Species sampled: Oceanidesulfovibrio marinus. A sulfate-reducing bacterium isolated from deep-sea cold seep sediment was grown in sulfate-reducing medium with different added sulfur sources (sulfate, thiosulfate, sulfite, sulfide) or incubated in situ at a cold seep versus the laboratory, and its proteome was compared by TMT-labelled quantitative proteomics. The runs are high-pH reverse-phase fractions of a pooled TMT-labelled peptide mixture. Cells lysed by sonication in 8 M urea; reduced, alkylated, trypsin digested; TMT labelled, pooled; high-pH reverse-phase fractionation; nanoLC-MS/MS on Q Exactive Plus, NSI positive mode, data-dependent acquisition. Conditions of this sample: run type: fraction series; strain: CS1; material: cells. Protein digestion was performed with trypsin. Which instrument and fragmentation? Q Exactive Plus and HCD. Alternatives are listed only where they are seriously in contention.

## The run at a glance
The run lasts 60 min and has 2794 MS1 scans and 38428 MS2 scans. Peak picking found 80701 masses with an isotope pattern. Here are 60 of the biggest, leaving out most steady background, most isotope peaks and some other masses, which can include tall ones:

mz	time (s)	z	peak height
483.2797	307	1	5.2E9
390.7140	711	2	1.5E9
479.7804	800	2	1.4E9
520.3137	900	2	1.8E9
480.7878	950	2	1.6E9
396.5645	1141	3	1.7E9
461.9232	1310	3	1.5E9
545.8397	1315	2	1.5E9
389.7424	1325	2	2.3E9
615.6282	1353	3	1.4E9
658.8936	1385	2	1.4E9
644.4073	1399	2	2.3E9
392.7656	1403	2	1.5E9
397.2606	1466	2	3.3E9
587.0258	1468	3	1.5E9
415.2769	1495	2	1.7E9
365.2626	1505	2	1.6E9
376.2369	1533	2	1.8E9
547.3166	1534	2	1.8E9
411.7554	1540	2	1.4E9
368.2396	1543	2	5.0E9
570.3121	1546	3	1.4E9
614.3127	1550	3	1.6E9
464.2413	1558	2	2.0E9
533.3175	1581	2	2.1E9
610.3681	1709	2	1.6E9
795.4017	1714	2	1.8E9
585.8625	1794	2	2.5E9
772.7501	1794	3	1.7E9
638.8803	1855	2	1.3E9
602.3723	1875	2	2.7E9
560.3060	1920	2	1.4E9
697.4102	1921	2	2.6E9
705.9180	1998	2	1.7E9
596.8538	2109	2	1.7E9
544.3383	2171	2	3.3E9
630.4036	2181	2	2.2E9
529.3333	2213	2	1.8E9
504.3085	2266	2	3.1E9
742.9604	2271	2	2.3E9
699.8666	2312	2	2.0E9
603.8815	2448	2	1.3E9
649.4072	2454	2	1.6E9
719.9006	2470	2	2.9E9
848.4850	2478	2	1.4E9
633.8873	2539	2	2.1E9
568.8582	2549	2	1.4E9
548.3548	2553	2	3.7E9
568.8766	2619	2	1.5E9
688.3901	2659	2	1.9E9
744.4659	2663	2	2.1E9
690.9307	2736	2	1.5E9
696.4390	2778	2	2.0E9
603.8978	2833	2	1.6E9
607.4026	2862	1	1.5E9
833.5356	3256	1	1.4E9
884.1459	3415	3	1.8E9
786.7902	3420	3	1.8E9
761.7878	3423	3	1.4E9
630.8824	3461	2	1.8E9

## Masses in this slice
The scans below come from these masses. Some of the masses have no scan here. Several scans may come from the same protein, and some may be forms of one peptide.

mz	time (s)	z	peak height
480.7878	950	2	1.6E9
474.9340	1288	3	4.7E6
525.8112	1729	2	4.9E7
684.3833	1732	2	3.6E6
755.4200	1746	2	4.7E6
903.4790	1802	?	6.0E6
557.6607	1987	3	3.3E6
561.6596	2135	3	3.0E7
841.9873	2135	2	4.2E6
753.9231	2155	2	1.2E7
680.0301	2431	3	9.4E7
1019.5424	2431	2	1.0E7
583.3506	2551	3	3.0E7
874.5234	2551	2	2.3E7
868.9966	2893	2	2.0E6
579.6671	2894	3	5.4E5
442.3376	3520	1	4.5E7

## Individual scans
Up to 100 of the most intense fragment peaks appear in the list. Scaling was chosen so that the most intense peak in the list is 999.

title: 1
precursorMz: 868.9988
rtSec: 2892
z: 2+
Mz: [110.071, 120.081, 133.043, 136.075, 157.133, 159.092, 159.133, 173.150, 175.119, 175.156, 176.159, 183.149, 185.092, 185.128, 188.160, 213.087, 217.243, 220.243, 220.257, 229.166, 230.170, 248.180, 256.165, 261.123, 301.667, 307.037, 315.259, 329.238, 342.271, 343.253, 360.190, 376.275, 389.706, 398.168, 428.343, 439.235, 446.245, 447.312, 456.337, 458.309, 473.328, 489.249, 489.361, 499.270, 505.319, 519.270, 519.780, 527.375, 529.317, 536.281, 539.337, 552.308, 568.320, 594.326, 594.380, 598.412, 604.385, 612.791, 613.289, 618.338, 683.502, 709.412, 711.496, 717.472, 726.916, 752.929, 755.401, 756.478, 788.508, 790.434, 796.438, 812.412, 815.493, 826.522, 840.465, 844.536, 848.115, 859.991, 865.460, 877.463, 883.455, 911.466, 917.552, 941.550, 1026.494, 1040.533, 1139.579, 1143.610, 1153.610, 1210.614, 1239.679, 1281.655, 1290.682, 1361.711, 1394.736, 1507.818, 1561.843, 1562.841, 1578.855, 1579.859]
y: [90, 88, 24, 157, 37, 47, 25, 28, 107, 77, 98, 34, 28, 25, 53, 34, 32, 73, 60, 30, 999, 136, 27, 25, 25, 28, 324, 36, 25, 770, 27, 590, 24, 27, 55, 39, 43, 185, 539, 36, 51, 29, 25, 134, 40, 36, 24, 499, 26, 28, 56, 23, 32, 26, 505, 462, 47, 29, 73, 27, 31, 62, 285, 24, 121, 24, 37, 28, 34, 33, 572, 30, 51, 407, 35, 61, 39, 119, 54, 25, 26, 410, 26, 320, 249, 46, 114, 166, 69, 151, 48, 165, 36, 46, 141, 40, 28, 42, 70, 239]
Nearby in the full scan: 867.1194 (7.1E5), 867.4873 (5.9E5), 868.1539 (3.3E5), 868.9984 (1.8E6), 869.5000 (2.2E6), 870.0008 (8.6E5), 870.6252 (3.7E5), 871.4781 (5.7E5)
Matches: {"[TMT6plex]-ILAAIDN[Deamidated]SDFAK[TMT6plex]": "99%"}
From: Universal stress protein (DQK91_02470, A0A6P1ZNJ7)
Peaks accounted for: tag ion = 230.17 | b1 = 343.25 | y1 = 376.28 | y5 = 796.44 | b2 = 456.34 | y3 = 594.38 | b3 = 527.38 | b4 = 598.41 | y6 = 911.47 | b6 = 826.52 | a1 = 315.26 | b7 = 941.55 | b5 = 711.50 | y7 = 1026.49 | y2 = 447.31 | b9 = 1143.61 | y10 = 1281.66 | y9 = 1210.61 | y11 = 1394.74 | precursor-H2O(2+) = 859.99 | y8 = 1139.58 | Imm-F = 120.08 | y4 = 709.41 | a2 = 428.34 | b11 = 1361.71 | int. LA-CO = 157.13 | b10 = 1290.68 | a5 = 683.50 | int. LAA = 256.17 | int. LA = 185.13

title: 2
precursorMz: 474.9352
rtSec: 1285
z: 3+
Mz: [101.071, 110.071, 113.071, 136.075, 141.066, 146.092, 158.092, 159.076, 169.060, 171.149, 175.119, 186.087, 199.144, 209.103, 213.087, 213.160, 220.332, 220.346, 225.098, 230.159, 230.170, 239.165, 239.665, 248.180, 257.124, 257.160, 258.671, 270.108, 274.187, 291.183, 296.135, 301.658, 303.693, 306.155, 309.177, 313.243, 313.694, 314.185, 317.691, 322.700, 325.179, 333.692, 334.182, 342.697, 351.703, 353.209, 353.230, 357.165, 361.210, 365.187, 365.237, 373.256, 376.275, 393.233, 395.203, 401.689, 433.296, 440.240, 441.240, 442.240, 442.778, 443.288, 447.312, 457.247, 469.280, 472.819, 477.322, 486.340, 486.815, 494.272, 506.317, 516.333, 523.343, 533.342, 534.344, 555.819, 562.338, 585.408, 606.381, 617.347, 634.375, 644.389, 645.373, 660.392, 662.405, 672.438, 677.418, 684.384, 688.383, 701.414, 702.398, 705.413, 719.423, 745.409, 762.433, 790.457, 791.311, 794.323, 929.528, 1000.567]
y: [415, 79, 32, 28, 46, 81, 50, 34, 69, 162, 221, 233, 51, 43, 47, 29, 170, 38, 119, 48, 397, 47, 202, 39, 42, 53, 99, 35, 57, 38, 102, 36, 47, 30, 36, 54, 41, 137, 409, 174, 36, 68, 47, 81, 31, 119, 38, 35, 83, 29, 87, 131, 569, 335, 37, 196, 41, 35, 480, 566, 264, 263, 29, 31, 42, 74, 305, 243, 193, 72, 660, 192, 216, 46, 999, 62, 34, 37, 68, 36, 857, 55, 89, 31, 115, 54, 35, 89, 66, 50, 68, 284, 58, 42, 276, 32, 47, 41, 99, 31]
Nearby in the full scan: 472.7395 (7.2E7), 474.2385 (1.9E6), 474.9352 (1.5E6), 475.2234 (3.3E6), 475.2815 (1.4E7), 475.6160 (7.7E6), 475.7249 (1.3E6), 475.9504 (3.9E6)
Matches: {"VVSHAPC[Carbamidomethyl]SVLVVR": "90%"}
From: Universal stress protein (DQK91_02470, A0A6P1ZNJ7)
Peaks accounted for: y4 = 486.34 | y1 = 175.12 | a2 = 171.15 | y3 = 373.26 | y8 = 929.53 | Imm-H = 110.07 | b5 = 494.27 | y2 = 274.19 | y6 = 672.44 | y2-NH3 = 257.16 | b2 = 199.14 | y1-NH3 = 158.09 | y5 = 585.41 | y9 = 1000.57

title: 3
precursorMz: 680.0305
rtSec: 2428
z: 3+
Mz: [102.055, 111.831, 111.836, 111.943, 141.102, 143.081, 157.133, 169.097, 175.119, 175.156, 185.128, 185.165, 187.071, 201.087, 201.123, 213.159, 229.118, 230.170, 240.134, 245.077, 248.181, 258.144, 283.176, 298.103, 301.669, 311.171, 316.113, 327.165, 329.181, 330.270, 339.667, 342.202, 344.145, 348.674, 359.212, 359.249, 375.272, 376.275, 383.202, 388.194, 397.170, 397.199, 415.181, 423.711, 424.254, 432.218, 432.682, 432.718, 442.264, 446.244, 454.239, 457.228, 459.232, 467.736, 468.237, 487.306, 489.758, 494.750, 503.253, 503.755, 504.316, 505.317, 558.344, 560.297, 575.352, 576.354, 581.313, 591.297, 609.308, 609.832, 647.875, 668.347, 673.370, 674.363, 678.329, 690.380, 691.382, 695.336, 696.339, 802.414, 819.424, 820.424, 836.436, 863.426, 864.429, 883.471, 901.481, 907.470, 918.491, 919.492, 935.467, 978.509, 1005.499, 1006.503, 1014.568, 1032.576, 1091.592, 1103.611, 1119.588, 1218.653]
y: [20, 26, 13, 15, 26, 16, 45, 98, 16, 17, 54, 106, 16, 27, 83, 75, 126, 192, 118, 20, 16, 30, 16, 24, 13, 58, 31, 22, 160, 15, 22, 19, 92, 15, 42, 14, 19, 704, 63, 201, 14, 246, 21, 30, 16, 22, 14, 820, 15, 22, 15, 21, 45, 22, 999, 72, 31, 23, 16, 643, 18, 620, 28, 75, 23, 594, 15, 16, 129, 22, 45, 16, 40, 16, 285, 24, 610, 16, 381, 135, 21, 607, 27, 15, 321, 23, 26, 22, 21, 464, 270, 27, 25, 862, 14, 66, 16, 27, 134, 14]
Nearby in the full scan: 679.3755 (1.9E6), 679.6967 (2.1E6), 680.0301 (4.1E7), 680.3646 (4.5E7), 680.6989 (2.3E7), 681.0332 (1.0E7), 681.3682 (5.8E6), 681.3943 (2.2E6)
Matches: {"[TMT6plex]-ESYSPAAAIVEDAEK[TMT6plex]": "99%"}
From: Universal stress protein (DQK91_02470, A0A6P1ZNJ7)
Peaks accounted for: b8 = 1006.50 | y1 = 376.28 | y2 = 505.32 | y4 = 691.38 | y5 = 820.42 | y3 = 576.35 | y6 = 919.49 | b4 = 696.34 | b6 = 864.43 | b4-H2O = 678.33 | b7 = 935.47 | tag ion = 230.17 | y5-H2O = 802.41 | b9 = 1119.59 | b3 = 609.31 | int. VE = 229.12 | int. PAA = 240.13 | int. IV-CO = 185.17 | int. PA = 169.10 | int. VED = 344.15 | int. VE-CO = 201.12 | int. IV = 213.16 | y2-H2O = 487.31 | y7 = 1032.58 | int. PAAA = 311.17 | int. AI = 185.13 | int. AI-CO = 157.13 | b1 = 359.21 | y4-H2O = 673.37 | int. EDA = 316.11 | y3-H2O = 558.34 | a6 = 836.44 | int. AE = 201.09 | a8 = 978.51 | y8 = 1103.61 | y6-H2O = 901.48 | int. PA-CO = 141.10 | int. EDA-H2O = 298.10 | a7 = 907.47 | b2 = 446.24 | int. SPAA = 327.17 | int. IVED = 457.23 | int. VEDA = 415.18 | Imm-E = 102.06 | int. ED = 245.08 | int. IVE = 342.20 | int. PAAAI = 424.25 | a4 = 668.35 | b3-H2O = 591.30 | a9 = 1091.59 | int. AA = 143.08 | int. DA = 187.07 | a3 = 581.31 | y7-H2O = 1014.57 | b10 = 1218.65 | y1-NH3 = 359.25

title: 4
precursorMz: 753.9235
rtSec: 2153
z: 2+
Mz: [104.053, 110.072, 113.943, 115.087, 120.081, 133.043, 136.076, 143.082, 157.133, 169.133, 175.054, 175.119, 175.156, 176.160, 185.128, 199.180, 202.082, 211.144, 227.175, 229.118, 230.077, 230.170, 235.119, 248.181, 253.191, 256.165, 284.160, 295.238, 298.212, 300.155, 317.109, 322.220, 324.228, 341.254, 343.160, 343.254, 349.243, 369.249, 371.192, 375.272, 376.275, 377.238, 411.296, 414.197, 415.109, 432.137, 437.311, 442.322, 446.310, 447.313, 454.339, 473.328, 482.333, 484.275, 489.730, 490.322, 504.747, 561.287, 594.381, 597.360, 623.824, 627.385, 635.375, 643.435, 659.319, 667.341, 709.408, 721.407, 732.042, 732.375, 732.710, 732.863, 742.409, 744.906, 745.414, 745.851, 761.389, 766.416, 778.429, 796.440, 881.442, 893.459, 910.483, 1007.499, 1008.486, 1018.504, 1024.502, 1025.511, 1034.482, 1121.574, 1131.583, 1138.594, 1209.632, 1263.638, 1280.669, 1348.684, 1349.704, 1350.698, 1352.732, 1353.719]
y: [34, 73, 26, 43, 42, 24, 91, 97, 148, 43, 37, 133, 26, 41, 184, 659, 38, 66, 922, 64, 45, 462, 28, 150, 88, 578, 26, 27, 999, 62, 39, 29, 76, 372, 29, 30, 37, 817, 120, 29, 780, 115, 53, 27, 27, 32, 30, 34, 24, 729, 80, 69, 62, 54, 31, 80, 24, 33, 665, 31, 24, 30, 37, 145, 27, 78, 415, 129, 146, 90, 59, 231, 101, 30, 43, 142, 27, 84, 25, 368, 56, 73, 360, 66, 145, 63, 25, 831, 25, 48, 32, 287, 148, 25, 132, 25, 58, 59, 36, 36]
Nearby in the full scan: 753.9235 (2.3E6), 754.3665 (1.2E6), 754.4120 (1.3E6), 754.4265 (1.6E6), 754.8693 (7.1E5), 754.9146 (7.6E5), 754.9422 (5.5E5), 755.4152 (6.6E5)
Compared with scan 1, this peptide measures about 230.15 Da lighter. Recurring here: that scan's y1, y2, y3, y4 and y5.
Matches: {"ILAAIDNSDFAK[TMT6plex]": "99%"}
From: Universal stress protein (DQK91_02470, A0A6P1ZNJ7)
Peaks accounted for: b3 = 298.21 | b2 = 227.18 | y7 = 1025.51 | b4 = 369.25 | y1 = 376.28 | y2 = 447.31 | y3 = 594.38 | a2 = 199.18 | int. LAA = 256.17 | tag ion = 230.17 | y4 = 709.41 | a4 = 341.25 | y5 = 796.44 | y6 = 910.48 | y8 = 1138.59 | int. LA = 185.13 | y9 = 1209.63 | int. LA-CO = 157.13 | y7-NH3 = 1008.49 | y10 = 1280.67 | int. AAID = 371.19 | int. AA = 143.08 | a5 = 454.34 | y6-NH3 = 893.46 | y7-H2O = 1007.50 | int. ID = 229.12 | int. AID = 300.16 | b5 = 482.33 | y8-NH3 = 1121.57 | int. DN = 230.08 | int. AA-CO = 115.09 | precursor-NH3(2+) = 745.41 | Imm-F = 120.08 | int. DNS = 317.11 | int. NS = 202.08 | y8-NH3(2+) = 561.29 | int. DNSD = 432.14 | b6 = 597.36 | int. IDN = 343.16 | int. AIDN = 414.20 | y5-H2O = 778.43 | y10-NH3 = 1263.64 | y7-NH3(2+) = 504.75

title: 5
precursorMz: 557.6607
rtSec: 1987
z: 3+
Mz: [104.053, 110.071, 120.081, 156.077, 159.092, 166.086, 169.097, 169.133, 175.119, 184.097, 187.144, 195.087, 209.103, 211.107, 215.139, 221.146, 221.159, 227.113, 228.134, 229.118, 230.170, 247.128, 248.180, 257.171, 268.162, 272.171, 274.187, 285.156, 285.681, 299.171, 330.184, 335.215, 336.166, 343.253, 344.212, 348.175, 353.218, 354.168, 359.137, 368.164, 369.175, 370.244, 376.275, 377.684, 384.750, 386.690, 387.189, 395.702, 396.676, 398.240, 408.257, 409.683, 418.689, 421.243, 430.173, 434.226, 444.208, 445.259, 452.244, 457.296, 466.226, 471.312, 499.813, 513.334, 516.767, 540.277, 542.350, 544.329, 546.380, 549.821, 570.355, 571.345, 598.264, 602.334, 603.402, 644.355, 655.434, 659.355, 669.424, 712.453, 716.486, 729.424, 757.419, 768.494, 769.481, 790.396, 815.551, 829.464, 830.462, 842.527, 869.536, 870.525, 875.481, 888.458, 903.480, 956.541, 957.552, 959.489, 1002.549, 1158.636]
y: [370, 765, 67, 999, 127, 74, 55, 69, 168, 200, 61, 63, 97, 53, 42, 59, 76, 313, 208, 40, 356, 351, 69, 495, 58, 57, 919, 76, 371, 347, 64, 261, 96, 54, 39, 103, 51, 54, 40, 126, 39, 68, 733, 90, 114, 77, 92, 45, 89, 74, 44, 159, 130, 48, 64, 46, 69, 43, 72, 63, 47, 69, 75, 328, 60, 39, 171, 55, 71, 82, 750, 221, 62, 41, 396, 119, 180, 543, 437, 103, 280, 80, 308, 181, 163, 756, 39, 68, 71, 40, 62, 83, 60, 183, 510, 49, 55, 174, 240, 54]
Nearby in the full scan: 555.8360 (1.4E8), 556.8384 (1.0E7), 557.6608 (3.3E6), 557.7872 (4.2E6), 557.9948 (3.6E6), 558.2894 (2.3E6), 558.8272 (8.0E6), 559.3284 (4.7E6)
Matches: {"[TMT6plex]-TNVDMIVVGHK[TMT6plex]": "99%"}
From: Universal stress protein (DQK91_02470, A0A6P1ZNJ7)
Peaks accounted for: Imm-H = 110.07 | b5 = 790.40 | y3 = 570.36 | y1 = 376.28 | b4 = 659.36 | b6 = 903.48 | y2(2+) = 257.17 | y4 = 669.42 | y3(2+) = 285.68 | Imm-M = 104.05 | tag ion = 230.17 | y2 = 513.33 | y4(2+) = 335.22 | b7 = 1002.55 | y5 = 768.49 | y5(2+) = 384.75 | int. GH = 195.09 | a6 = 875.48 | b3 = 544.33 | b9 = 1158.64 | b2 = 445.26

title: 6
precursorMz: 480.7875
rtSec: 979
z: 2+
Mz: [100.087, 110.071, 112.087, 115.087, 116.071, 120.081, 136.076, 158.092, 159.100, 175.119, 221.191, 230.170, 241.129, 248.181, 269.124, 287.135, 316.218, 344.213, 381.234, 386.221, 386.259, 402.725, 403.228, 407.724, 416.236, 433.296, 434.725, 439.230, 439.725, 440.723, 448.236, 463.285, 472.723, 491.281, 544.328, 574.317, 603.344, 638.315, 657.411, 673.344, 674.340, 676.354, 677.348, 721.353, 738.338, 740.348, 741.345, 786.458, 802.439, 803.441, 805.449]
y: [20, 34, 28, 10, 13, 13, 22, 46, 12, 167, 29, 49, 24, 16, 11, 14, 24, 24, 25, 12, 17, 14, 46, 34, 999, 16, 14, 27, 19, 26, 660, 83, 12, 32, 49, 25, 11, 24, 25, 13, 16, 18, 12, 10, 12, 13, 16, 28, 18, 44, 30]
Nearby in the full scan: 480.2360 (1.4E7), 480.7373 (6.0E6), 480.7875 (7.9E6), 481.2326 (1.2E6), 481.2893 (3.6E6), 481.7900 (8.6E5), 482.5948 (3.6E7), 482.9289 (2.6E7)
Matches: {"[TMT6plex]-GVSAIER": "60%"}
From: Universal stress protein (DQK91_02470, A0A6P1ZNJ7), if the peptide is right
Peaks accounted for: y1 = 175.12 | b4 = 544.33 | tag ion = 230.17 | y1-NH3 = 158.09 | b6 = 786.46 | Imm-R-NH3 = 112.09 | b5 = 657.41 | b2 = 386.26 | y2-NH3 = 287.14

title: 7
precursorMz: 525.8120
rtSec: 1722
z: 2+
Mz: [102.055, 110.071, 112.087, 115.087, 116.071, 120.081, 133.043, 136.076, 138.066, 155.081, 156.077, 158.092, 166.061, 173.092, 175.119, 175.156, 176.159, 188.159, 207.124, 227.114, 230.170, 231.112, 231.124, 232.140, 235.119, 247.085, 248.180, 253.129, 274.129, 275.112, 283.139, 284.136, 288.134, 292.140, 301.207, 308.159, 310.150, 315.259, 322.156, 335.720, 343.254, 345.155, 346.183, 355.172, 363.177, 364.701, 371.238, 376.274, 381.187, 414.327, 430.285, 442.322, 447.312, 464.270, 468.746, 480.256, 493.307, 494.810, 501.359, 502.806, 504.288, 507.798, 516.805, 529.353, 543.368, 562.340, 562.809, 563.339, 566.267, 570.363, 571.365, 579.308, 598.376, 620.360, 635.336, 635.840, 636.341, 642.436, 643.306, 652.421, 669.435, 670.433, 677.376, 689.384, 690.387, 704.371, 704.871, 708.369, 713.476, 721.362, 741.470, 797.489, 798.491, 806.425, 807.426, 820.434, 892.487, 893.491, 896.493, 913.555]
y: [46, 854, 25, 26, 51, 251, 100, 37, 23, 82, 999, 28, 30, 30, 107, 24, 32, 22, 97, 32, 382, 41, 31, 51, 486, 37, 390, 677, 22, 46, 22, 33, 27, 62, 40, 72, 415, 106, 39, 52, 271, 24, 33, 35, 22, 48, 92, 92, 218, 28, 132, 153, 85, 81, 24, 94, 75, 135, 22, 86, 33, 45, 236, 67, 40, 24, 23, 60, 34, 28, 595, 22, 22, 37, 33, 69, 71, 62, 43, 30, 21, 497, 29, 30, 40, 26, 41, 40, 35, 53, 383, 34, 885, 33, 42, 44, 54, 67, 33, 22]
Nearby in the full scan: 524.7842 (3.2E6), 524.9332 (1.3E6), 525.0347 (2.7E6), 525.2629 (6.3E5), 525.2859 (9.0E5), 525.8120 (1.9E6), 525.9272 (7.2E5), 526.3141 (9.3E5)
Matches: unidentified

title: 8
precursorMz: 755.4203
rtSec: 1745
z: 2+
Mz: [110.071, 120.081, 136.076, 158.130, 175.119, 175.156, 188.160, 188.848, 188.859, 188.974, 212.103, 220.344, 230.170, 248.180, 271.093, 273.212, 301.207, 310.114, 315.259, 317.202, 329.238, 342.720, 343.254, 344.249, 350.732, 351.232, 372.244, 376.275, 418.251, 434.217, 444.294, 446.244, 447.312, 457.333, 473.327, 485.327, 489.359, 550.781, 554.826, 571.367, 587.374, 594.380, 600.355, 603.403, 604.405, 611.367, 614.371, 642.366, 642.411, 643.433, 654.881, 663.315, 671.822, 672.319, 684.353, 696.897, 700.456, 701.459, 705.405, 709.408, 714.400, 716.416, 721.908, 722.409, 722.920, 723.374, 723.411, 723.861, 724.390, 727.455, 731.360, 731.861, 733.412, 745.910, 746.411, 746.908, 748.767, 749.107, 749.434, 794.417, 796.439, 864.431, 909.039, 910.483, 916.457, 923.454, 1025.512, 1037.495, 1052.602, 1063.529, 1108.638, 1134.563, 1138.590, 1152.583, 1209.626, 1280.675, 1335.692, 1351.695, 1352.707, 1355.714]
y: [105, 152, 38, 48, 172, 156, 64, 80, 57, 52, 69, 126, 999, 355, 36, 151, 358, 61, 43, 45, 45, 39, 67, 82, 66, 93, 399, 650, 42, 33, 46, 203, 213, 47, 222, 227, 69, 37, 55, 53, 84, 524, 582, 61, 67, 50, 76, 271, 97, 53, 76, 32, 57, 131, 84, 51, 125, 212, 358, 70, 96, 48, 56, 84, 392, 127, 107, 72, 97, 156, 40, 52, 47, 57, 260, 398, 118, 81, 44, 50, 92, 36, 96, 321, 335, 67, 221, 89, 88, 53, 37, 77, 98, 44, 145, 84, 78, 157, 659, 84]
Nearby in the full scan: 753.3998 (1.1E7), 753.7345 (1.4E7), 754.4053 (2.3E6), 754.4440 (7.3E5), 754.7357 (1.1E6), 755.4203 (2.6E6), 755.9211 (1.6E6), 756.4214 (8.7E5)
Relative to scan 4, this peptide measures about 2.99 Da heavier. Recurring here: that scan's y2, y3, y4, y5, y6, y7, y8 and y9. Shifted by that mass: that scan's b3 to 301.21 (b1 here), b4 to 372.24 (b2 here), b5 to 485.33 (b3 here), b6 to 600.36 (b4 here).
Matches: {"[TMT6plex]-AAIDNSDFAK[TMT6plex]": "99%"}
From: Universal stress protein (DQK91_02470, A0A6P1ZNJ7)
Peaks accounted for: tag ion = 230.17 | y1 = 376.28 | b4 = 600.36 | y3 = 594.38 | b2 = 372.24 | precursor-NH3(2+) = 746.91 | b1 = 301.21 | b7 = 916.46 | y6 = 910.48 | precursor-H2O(2+) = 746.41 | b3 = 485.33 | y7 = 1025.51 | y2 = 447.31 | Imm-F = 120.08 | a1 = 273.21 | y9 = 1209.63 | y8 = 1138.59 | b5 = 714.40 | y5 = 796.44 | a2 = 344.25 | b9 = 1134.56 | y4 = 709.41 | b8 = 1063.53 | a3 = 457.33

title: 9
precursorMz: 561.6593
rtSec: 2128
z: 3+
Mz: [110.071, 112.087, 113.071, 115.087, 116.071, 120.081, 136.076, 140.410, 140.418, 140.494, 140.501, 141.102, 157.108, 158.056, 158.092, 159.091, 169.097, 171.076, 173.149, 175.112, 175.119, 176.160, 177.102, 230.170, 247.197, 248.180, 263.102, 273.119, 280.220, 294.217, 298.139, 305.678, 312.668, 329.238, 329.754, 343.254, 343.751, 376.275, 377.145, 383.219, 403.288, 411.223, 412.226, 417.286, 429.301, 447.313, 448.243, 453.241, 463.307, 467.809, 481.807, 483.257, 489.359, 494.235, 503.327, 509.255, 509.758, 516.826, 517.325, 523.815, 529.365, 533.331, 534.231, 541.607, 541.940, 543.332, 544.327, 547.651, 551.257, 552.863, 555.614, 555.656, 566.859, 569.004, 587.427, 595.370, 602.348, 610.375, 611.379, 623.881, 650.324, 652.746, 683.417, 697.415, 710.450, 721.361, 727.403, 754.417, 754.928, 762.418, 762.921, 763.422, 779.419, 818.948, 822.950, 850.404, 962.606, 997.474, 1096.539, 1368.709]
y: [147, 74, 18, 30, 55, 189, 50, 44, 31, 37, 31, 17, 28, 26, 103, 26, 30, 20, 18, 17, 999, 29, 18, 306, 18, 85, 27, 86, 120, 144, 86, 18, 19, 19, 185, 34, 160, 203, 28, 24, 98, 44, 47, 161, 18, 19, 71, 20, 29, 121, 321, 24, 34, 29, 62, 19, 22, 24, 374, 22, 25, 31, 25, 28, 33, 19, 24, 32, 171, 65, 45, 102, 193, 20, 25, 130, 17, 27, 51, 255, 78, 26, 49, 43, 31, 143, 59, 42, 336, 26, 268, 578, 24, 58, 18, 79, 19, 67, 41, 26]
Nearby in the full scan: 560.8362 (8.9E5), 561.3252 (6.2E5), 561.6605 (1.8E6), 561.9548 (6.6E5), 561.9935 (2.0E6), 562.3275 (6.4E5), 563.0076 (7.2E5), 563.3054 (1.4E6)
Matches: {"[TMT6plex]-K[TMT6plex]VFEAVGGFDR": "99%"}
From: Glycosyltransferase family 2 protein (DQK91_06505, A0A6P1ZLW8)
Peaks accounted for: y1 = 175.12 | b5(2+) = 517.33 | b10(2+) = 754.93 | b4(2+) = 481.81 | tag ion = 230.17 | b8(2+) = 623.88 | b6(2+) = 566.86 | Imm-F = 120.08 | y5 = 551.26 | b3(2+) = 417.29 | b2(2+) = 343.75 | b1(2+) = 294.22 | y7 = 721.36 | b7(2+) = 595.37 | y1-NH3 = 158.09 | precursor-H2O(3+) = 555.66 | y2-NH3 = 273.12 | y8 = 850.40 | y6 = 650.32 | Imm-R-NH3 = 112.09 | y9 = 997.47 | b9(2+) = 697.42 | y10 = 1096.54 | y4 = 494.24 | int. GGFD = 377.15 | y1-H2O = 157.11 | int. FD = 263.10 | y5-NH3 = 534.23 | b1 = 587.43 | b4 = 962.61

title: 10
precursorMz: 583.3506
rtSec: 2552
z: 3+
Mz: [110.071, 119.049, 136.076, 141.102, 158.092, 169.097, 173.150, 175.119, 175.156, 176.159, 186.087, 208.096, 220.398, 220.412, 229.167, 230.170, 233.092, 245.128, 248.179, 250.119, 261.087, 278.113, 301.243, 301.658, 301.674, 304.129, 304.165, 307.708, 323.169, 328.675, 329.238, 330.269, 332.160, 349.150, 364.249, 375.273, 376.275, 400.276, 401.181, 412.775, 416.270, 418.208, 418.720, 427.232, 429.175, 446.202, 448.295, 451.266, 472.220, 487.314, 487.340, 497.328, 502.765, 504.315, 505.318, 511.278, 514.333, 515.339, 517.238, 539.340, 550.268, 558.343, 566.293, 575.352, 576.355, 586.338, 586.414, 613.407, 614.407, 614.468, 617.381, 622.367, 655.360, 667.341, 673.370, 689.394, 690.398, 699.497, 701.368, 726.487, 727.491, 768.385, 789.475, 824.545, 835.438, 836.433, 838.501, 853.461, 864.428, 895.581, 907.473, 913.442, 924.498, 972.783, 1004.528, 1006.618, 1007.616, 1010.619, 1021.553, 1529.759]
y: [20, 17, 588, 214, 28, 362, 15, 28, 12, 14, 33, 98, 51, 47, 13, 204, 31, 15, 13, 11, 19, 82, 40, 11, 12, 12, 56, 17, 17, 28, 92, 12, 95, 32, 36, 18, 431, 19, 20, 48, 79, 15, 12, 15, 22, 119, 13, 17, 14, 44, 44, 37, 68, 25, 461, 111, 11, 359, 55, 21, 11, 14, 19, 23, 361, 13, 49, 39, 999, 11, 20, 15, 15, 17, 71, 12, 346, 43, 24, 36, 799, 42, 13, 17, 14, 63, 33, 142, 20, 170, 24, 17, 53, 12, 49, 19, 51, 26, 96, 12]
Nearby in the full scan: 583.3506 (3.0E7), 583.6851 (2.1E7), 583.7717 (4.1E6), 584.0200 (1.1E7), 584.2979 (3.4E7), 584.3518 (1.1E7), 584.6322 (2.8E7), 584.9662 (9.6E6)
Matches: {"[TMT6plex]-VSVVIPAYNAEK[TMT6plex]": "99%"}
From: Glycosyltransferase family 2 protein (DQK91_06505, A0A6P1ZLW8)
Peaks accounted for: b4 = 614.41 | b5 = 727.49 | Imm-Y = 136.08 | y2 = 505.32 | y1 = 376.28 | int. PA = 169.10 | y3 = 576.36 | b3 = 515.34 | y4 = 690.40 | int. PA-CO = 141.10 | tag ion = 230.17 | b7 = 895.58 | y5 = 853.46 | int. PAYN = 446.20 | y7(2+) = 511.28 | y7 = 1021.55 | int. PAY = 332.16 | b1 = 329.24 | int. YN = 278.11 | b2 = 416.27 | y4-NH3 = 673.37 | y7-NH3(2+) = 502.77 | y5-NH3 = 836.43 | int. PAYNA = 517.24 | y6 = 924.50 | y7-NH3 = 1004.53 | a4 = 586.41 | a3 = 487.34 | a5 = 699.50 | a1 = 301.24 | b3-H2O = 497.33 | int. NA = 186.09 | int. AYN = 349.15 | int. NA-CO = 158.09 | y6-NH3 = 907.47 | b6 = 824.55 | y5(2+) = 427.23 | y3-H2O = 558.34 | y5-NH3(2+) = 418.72 | int. YN-CO = 250.12

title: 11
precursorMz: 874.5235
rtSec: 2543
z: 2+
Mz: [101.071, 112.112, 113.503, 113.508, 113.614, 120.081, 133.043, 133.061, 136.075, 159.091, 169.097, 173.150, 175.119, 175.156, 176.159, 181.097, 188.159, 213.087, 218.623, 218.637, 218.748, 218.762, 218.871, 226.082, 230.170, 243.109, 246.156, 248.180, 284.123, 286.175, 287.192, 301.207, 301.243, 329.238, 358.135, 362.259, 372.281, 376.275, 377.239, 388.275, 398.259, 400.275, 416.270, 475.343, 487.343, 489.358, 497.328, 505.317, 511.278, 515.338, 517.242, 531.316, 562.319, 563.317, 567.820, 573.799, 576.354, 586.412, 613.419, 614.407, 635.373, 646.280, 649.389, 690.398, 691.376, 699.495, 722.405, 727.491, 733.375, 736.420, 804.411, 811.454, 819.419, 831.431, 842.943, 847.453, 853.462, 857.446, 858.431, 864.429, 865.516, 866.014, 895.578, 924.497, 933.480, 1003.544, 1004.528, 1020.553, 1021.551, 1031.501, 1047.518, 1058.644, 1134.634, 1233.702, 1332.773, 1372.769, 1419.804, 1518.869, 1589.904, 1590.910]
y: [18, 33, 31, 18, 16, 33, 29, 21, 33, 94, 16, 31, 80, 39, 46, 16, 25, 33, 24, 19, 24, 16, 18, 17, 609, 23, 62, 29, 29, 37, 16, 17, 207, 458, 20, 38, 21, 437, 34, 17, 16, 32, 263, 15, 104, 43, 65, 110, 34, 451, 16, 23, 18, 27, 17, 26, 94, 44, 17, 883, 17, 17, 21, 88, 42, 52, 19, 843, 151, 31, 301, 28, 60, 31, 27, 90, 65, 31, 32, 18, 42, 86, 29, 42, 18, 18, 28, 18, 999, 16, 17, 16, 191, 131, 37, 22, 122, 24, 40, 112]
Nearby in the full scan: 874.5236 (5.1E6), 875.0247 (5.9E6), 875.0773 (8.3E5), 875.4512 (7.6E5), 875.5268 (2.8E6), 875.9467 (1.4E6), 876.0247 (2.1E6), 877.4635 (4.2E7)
Same neutral mass as scan 10, in a different charge state and at about the same time. Recurring here: scan 10's y1, y2, y3, y4, y5, y6, y7 and y7(2+).
Matches: {"[TMT6plex]-VSVVIPAYNAEK[TMT6plex]": "99%"}
From: Glycosyltransferase family 2 protein (DQK91_06505, A0A6P1ZLW8)
Peaks accounted for: y7 = 1021.55 | b4 = 614.41 | b5 = 727.49 | tag ion = 230.17 | b1 = 329.24 | b3 = 515.34 | y1 = 376.28 | b2 = 416.27 | a1 = 301.24 | y8 = 1134.63 | y9 = 1233.70 | y11 = 1419.80 | y2 = 505.32 | a3 = 487.34 | y3 = 576.35 | y4 = 690.40 | precursor-NH3(2+) = 866.01 | b3-H2O = 497.33 | y5 = 853.46 | a5 = 699.50 | a4 = 586.41 | y6 = 924.50 | precursor-H2O(2+) = 865.52 | int. SVV = 286.18 | y10 = 1332.77 | y7(2+) = 511.28 | Imm-Y = 136.08 | b7 = 895.58 | y7-NH3 = 1004.53 | b11 = 1372.77 | y7-H2O = 1003.54 | a2 = 388.28 | y8(2+) = 567.82 | int. PAYNAE = 646.28 | b8 = 1058.64 | int. PAYNA = 517.24 | int. PA = 169.10 | b2-H2O = 398.26

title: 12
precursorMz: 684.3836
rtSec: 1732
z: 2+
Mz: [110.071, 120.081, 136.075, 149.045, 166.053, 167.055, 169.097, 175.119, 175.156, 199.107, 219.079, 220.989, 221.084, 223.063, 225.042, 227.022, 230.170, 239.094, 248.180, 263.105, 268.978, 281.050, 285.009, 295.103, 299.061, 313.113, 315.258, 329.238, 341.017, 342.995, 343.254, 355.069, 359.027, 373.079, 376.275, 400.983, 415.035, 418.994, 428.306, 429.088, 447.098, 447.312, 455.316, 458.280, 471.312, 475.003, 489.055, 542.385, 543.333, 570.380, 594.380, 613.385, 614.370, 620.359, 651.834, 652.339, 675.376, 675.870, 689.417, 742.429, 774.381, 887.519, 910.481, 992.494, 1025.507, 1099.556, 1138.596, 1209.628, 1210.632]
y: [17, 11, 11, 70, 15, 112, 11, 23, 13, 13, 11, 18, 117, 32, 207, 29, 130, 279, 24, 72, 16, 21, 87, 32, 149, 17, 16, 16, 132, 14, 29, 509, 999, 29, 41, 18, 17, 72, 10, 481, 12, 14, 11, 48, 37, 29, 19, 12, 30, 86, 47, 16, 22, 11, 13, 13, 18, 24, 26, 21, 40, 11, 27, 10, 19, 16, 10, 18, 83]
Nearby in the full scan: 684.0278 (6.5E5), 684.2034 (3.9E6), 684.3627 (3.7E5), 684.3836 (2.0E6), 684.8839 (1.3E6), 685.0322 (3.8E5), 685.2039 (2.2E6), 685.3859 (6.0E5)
Against scan 4, the neutral mass is about 139.08 Da lighter. Recurring here: that scan's y1, y2, y3, y6 and y7. Moved by the same mass: that scan's b5 to 343.25 (b1 here), b6 to 458.28 (b2 here).
Matches: {"[TMT6plex]-IDNSDFAK[TMT6plex]": "55%"}
From: Universal stress protein (DQK91_02470, A0A6P1ZNJ7), if the peptide is right
Peaks accounted for: tag ion = 230.17 | b2 = 458.28 | y3 = 594.38 | y1 = 376.28 | b5 = 774.38 | b1 = 343.25 | y6 = 910.48 | precursor-NH3(2+) = 675.87 | y7 = 1025.51 | precursor-H2O(2+) = 675.38 | a1 = 315.26 | y2 = 447.31 | Imm-F = 120.08 | b7 = 992.49

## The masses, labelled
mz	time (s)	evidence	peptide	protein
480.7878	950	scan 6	[TMT6plex]-GVSAIER (uncertain)	Universal stress protein (A0A6P1ZNJ7), if the peptide is right
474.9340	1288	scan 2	VVSHAPC[Carbamidomethyl]SVLVVR	Universal stress protein (A0A6P1ZNJ7)
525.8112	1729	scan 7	unassigned	-
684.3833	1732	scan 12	[TMT6plex]-IDNSDFAK[TMT6plex] (uncertain)	Universal stress protein (A0A6P1ZNJ7), if the peptide is right
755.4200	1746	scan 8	[TMT6plex]-AAIDNSDFAK[TMT6plex]	Universal stress protein (A0A6P1ZNJ7)
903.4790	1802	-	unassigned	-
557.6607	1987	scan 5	[TMT6plex]-TNVDMIVVGHK[TMT6plex]	Universal stress protein (A0A6P1ZNJ7)
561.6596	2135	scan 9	[TMT6plex]-K[TMT6plex]VFEAVGGFDR	Glycosyltransferase family 2 protein (A0A6P1ZLW8)
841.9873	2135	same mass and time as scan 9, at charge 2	[TMT6plex]-K[TMT6plex]VFEAVGGFDR	Glycosyltransferase family 2 protein (A0A6P1ZLW8)
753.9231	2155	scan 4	ILAAIDNSDFAK[TMT6plex]	Universal stress protein (A0A6P1ZNJ7)
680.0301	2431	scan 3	[TMT6plex]-ESYSPAAAIVEDAEK[TMT6plex]	Universal stress protein (A0A6P1ZNJ7)
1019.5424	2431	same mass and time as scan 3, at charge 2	[TMT6plex]-ESYSPAAAIVEDAEK[TMT6plex]	Universal stress protein (A0A6P1ZNJ7)
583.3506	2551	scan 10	[TMT6plex]-VSVVIPAYNAEK[TMT6plex]	Glycosyltransferase family 2 protein (A0A6P1ZLW8)
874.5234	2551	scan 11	[TMT6plex]-VSVVIPAYNAEK[TMT6plex]	Glycosyltransferase family 2 protein (A0A6P1ZLW8)
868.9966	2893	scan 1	[TMT6plex]-ILAAIDN[Deamidated]SDFAK[TMT6plex]	Universal stress protein (A0A6P1ZNJ7)
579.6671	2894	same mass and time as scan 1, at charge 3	[TMT6plex]-ILAAIDN[Deamidated]SDFAK[TMT6plex]	Universal stress protein (A0A6P1ZNJ7)
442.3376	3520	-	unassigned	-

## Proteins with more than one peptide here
- Scans 1, 2, 3, 4, 5 and 8: 5 peptides of Universal stress protein (DQK91_02470, A0A6P1ZNJ7). These scans cover residues 3-14, 85-110 and 127-139 of its 139 residues. Scans 6 and 12 may belong here too.
- Scans 9, 10 and 11: 2 peptides of Glycosyltransferase family 2 protein (DQK91_06505, A0A6P1ZLW8). These scans cover residues 3-14 and 161-171 of its 306 residues.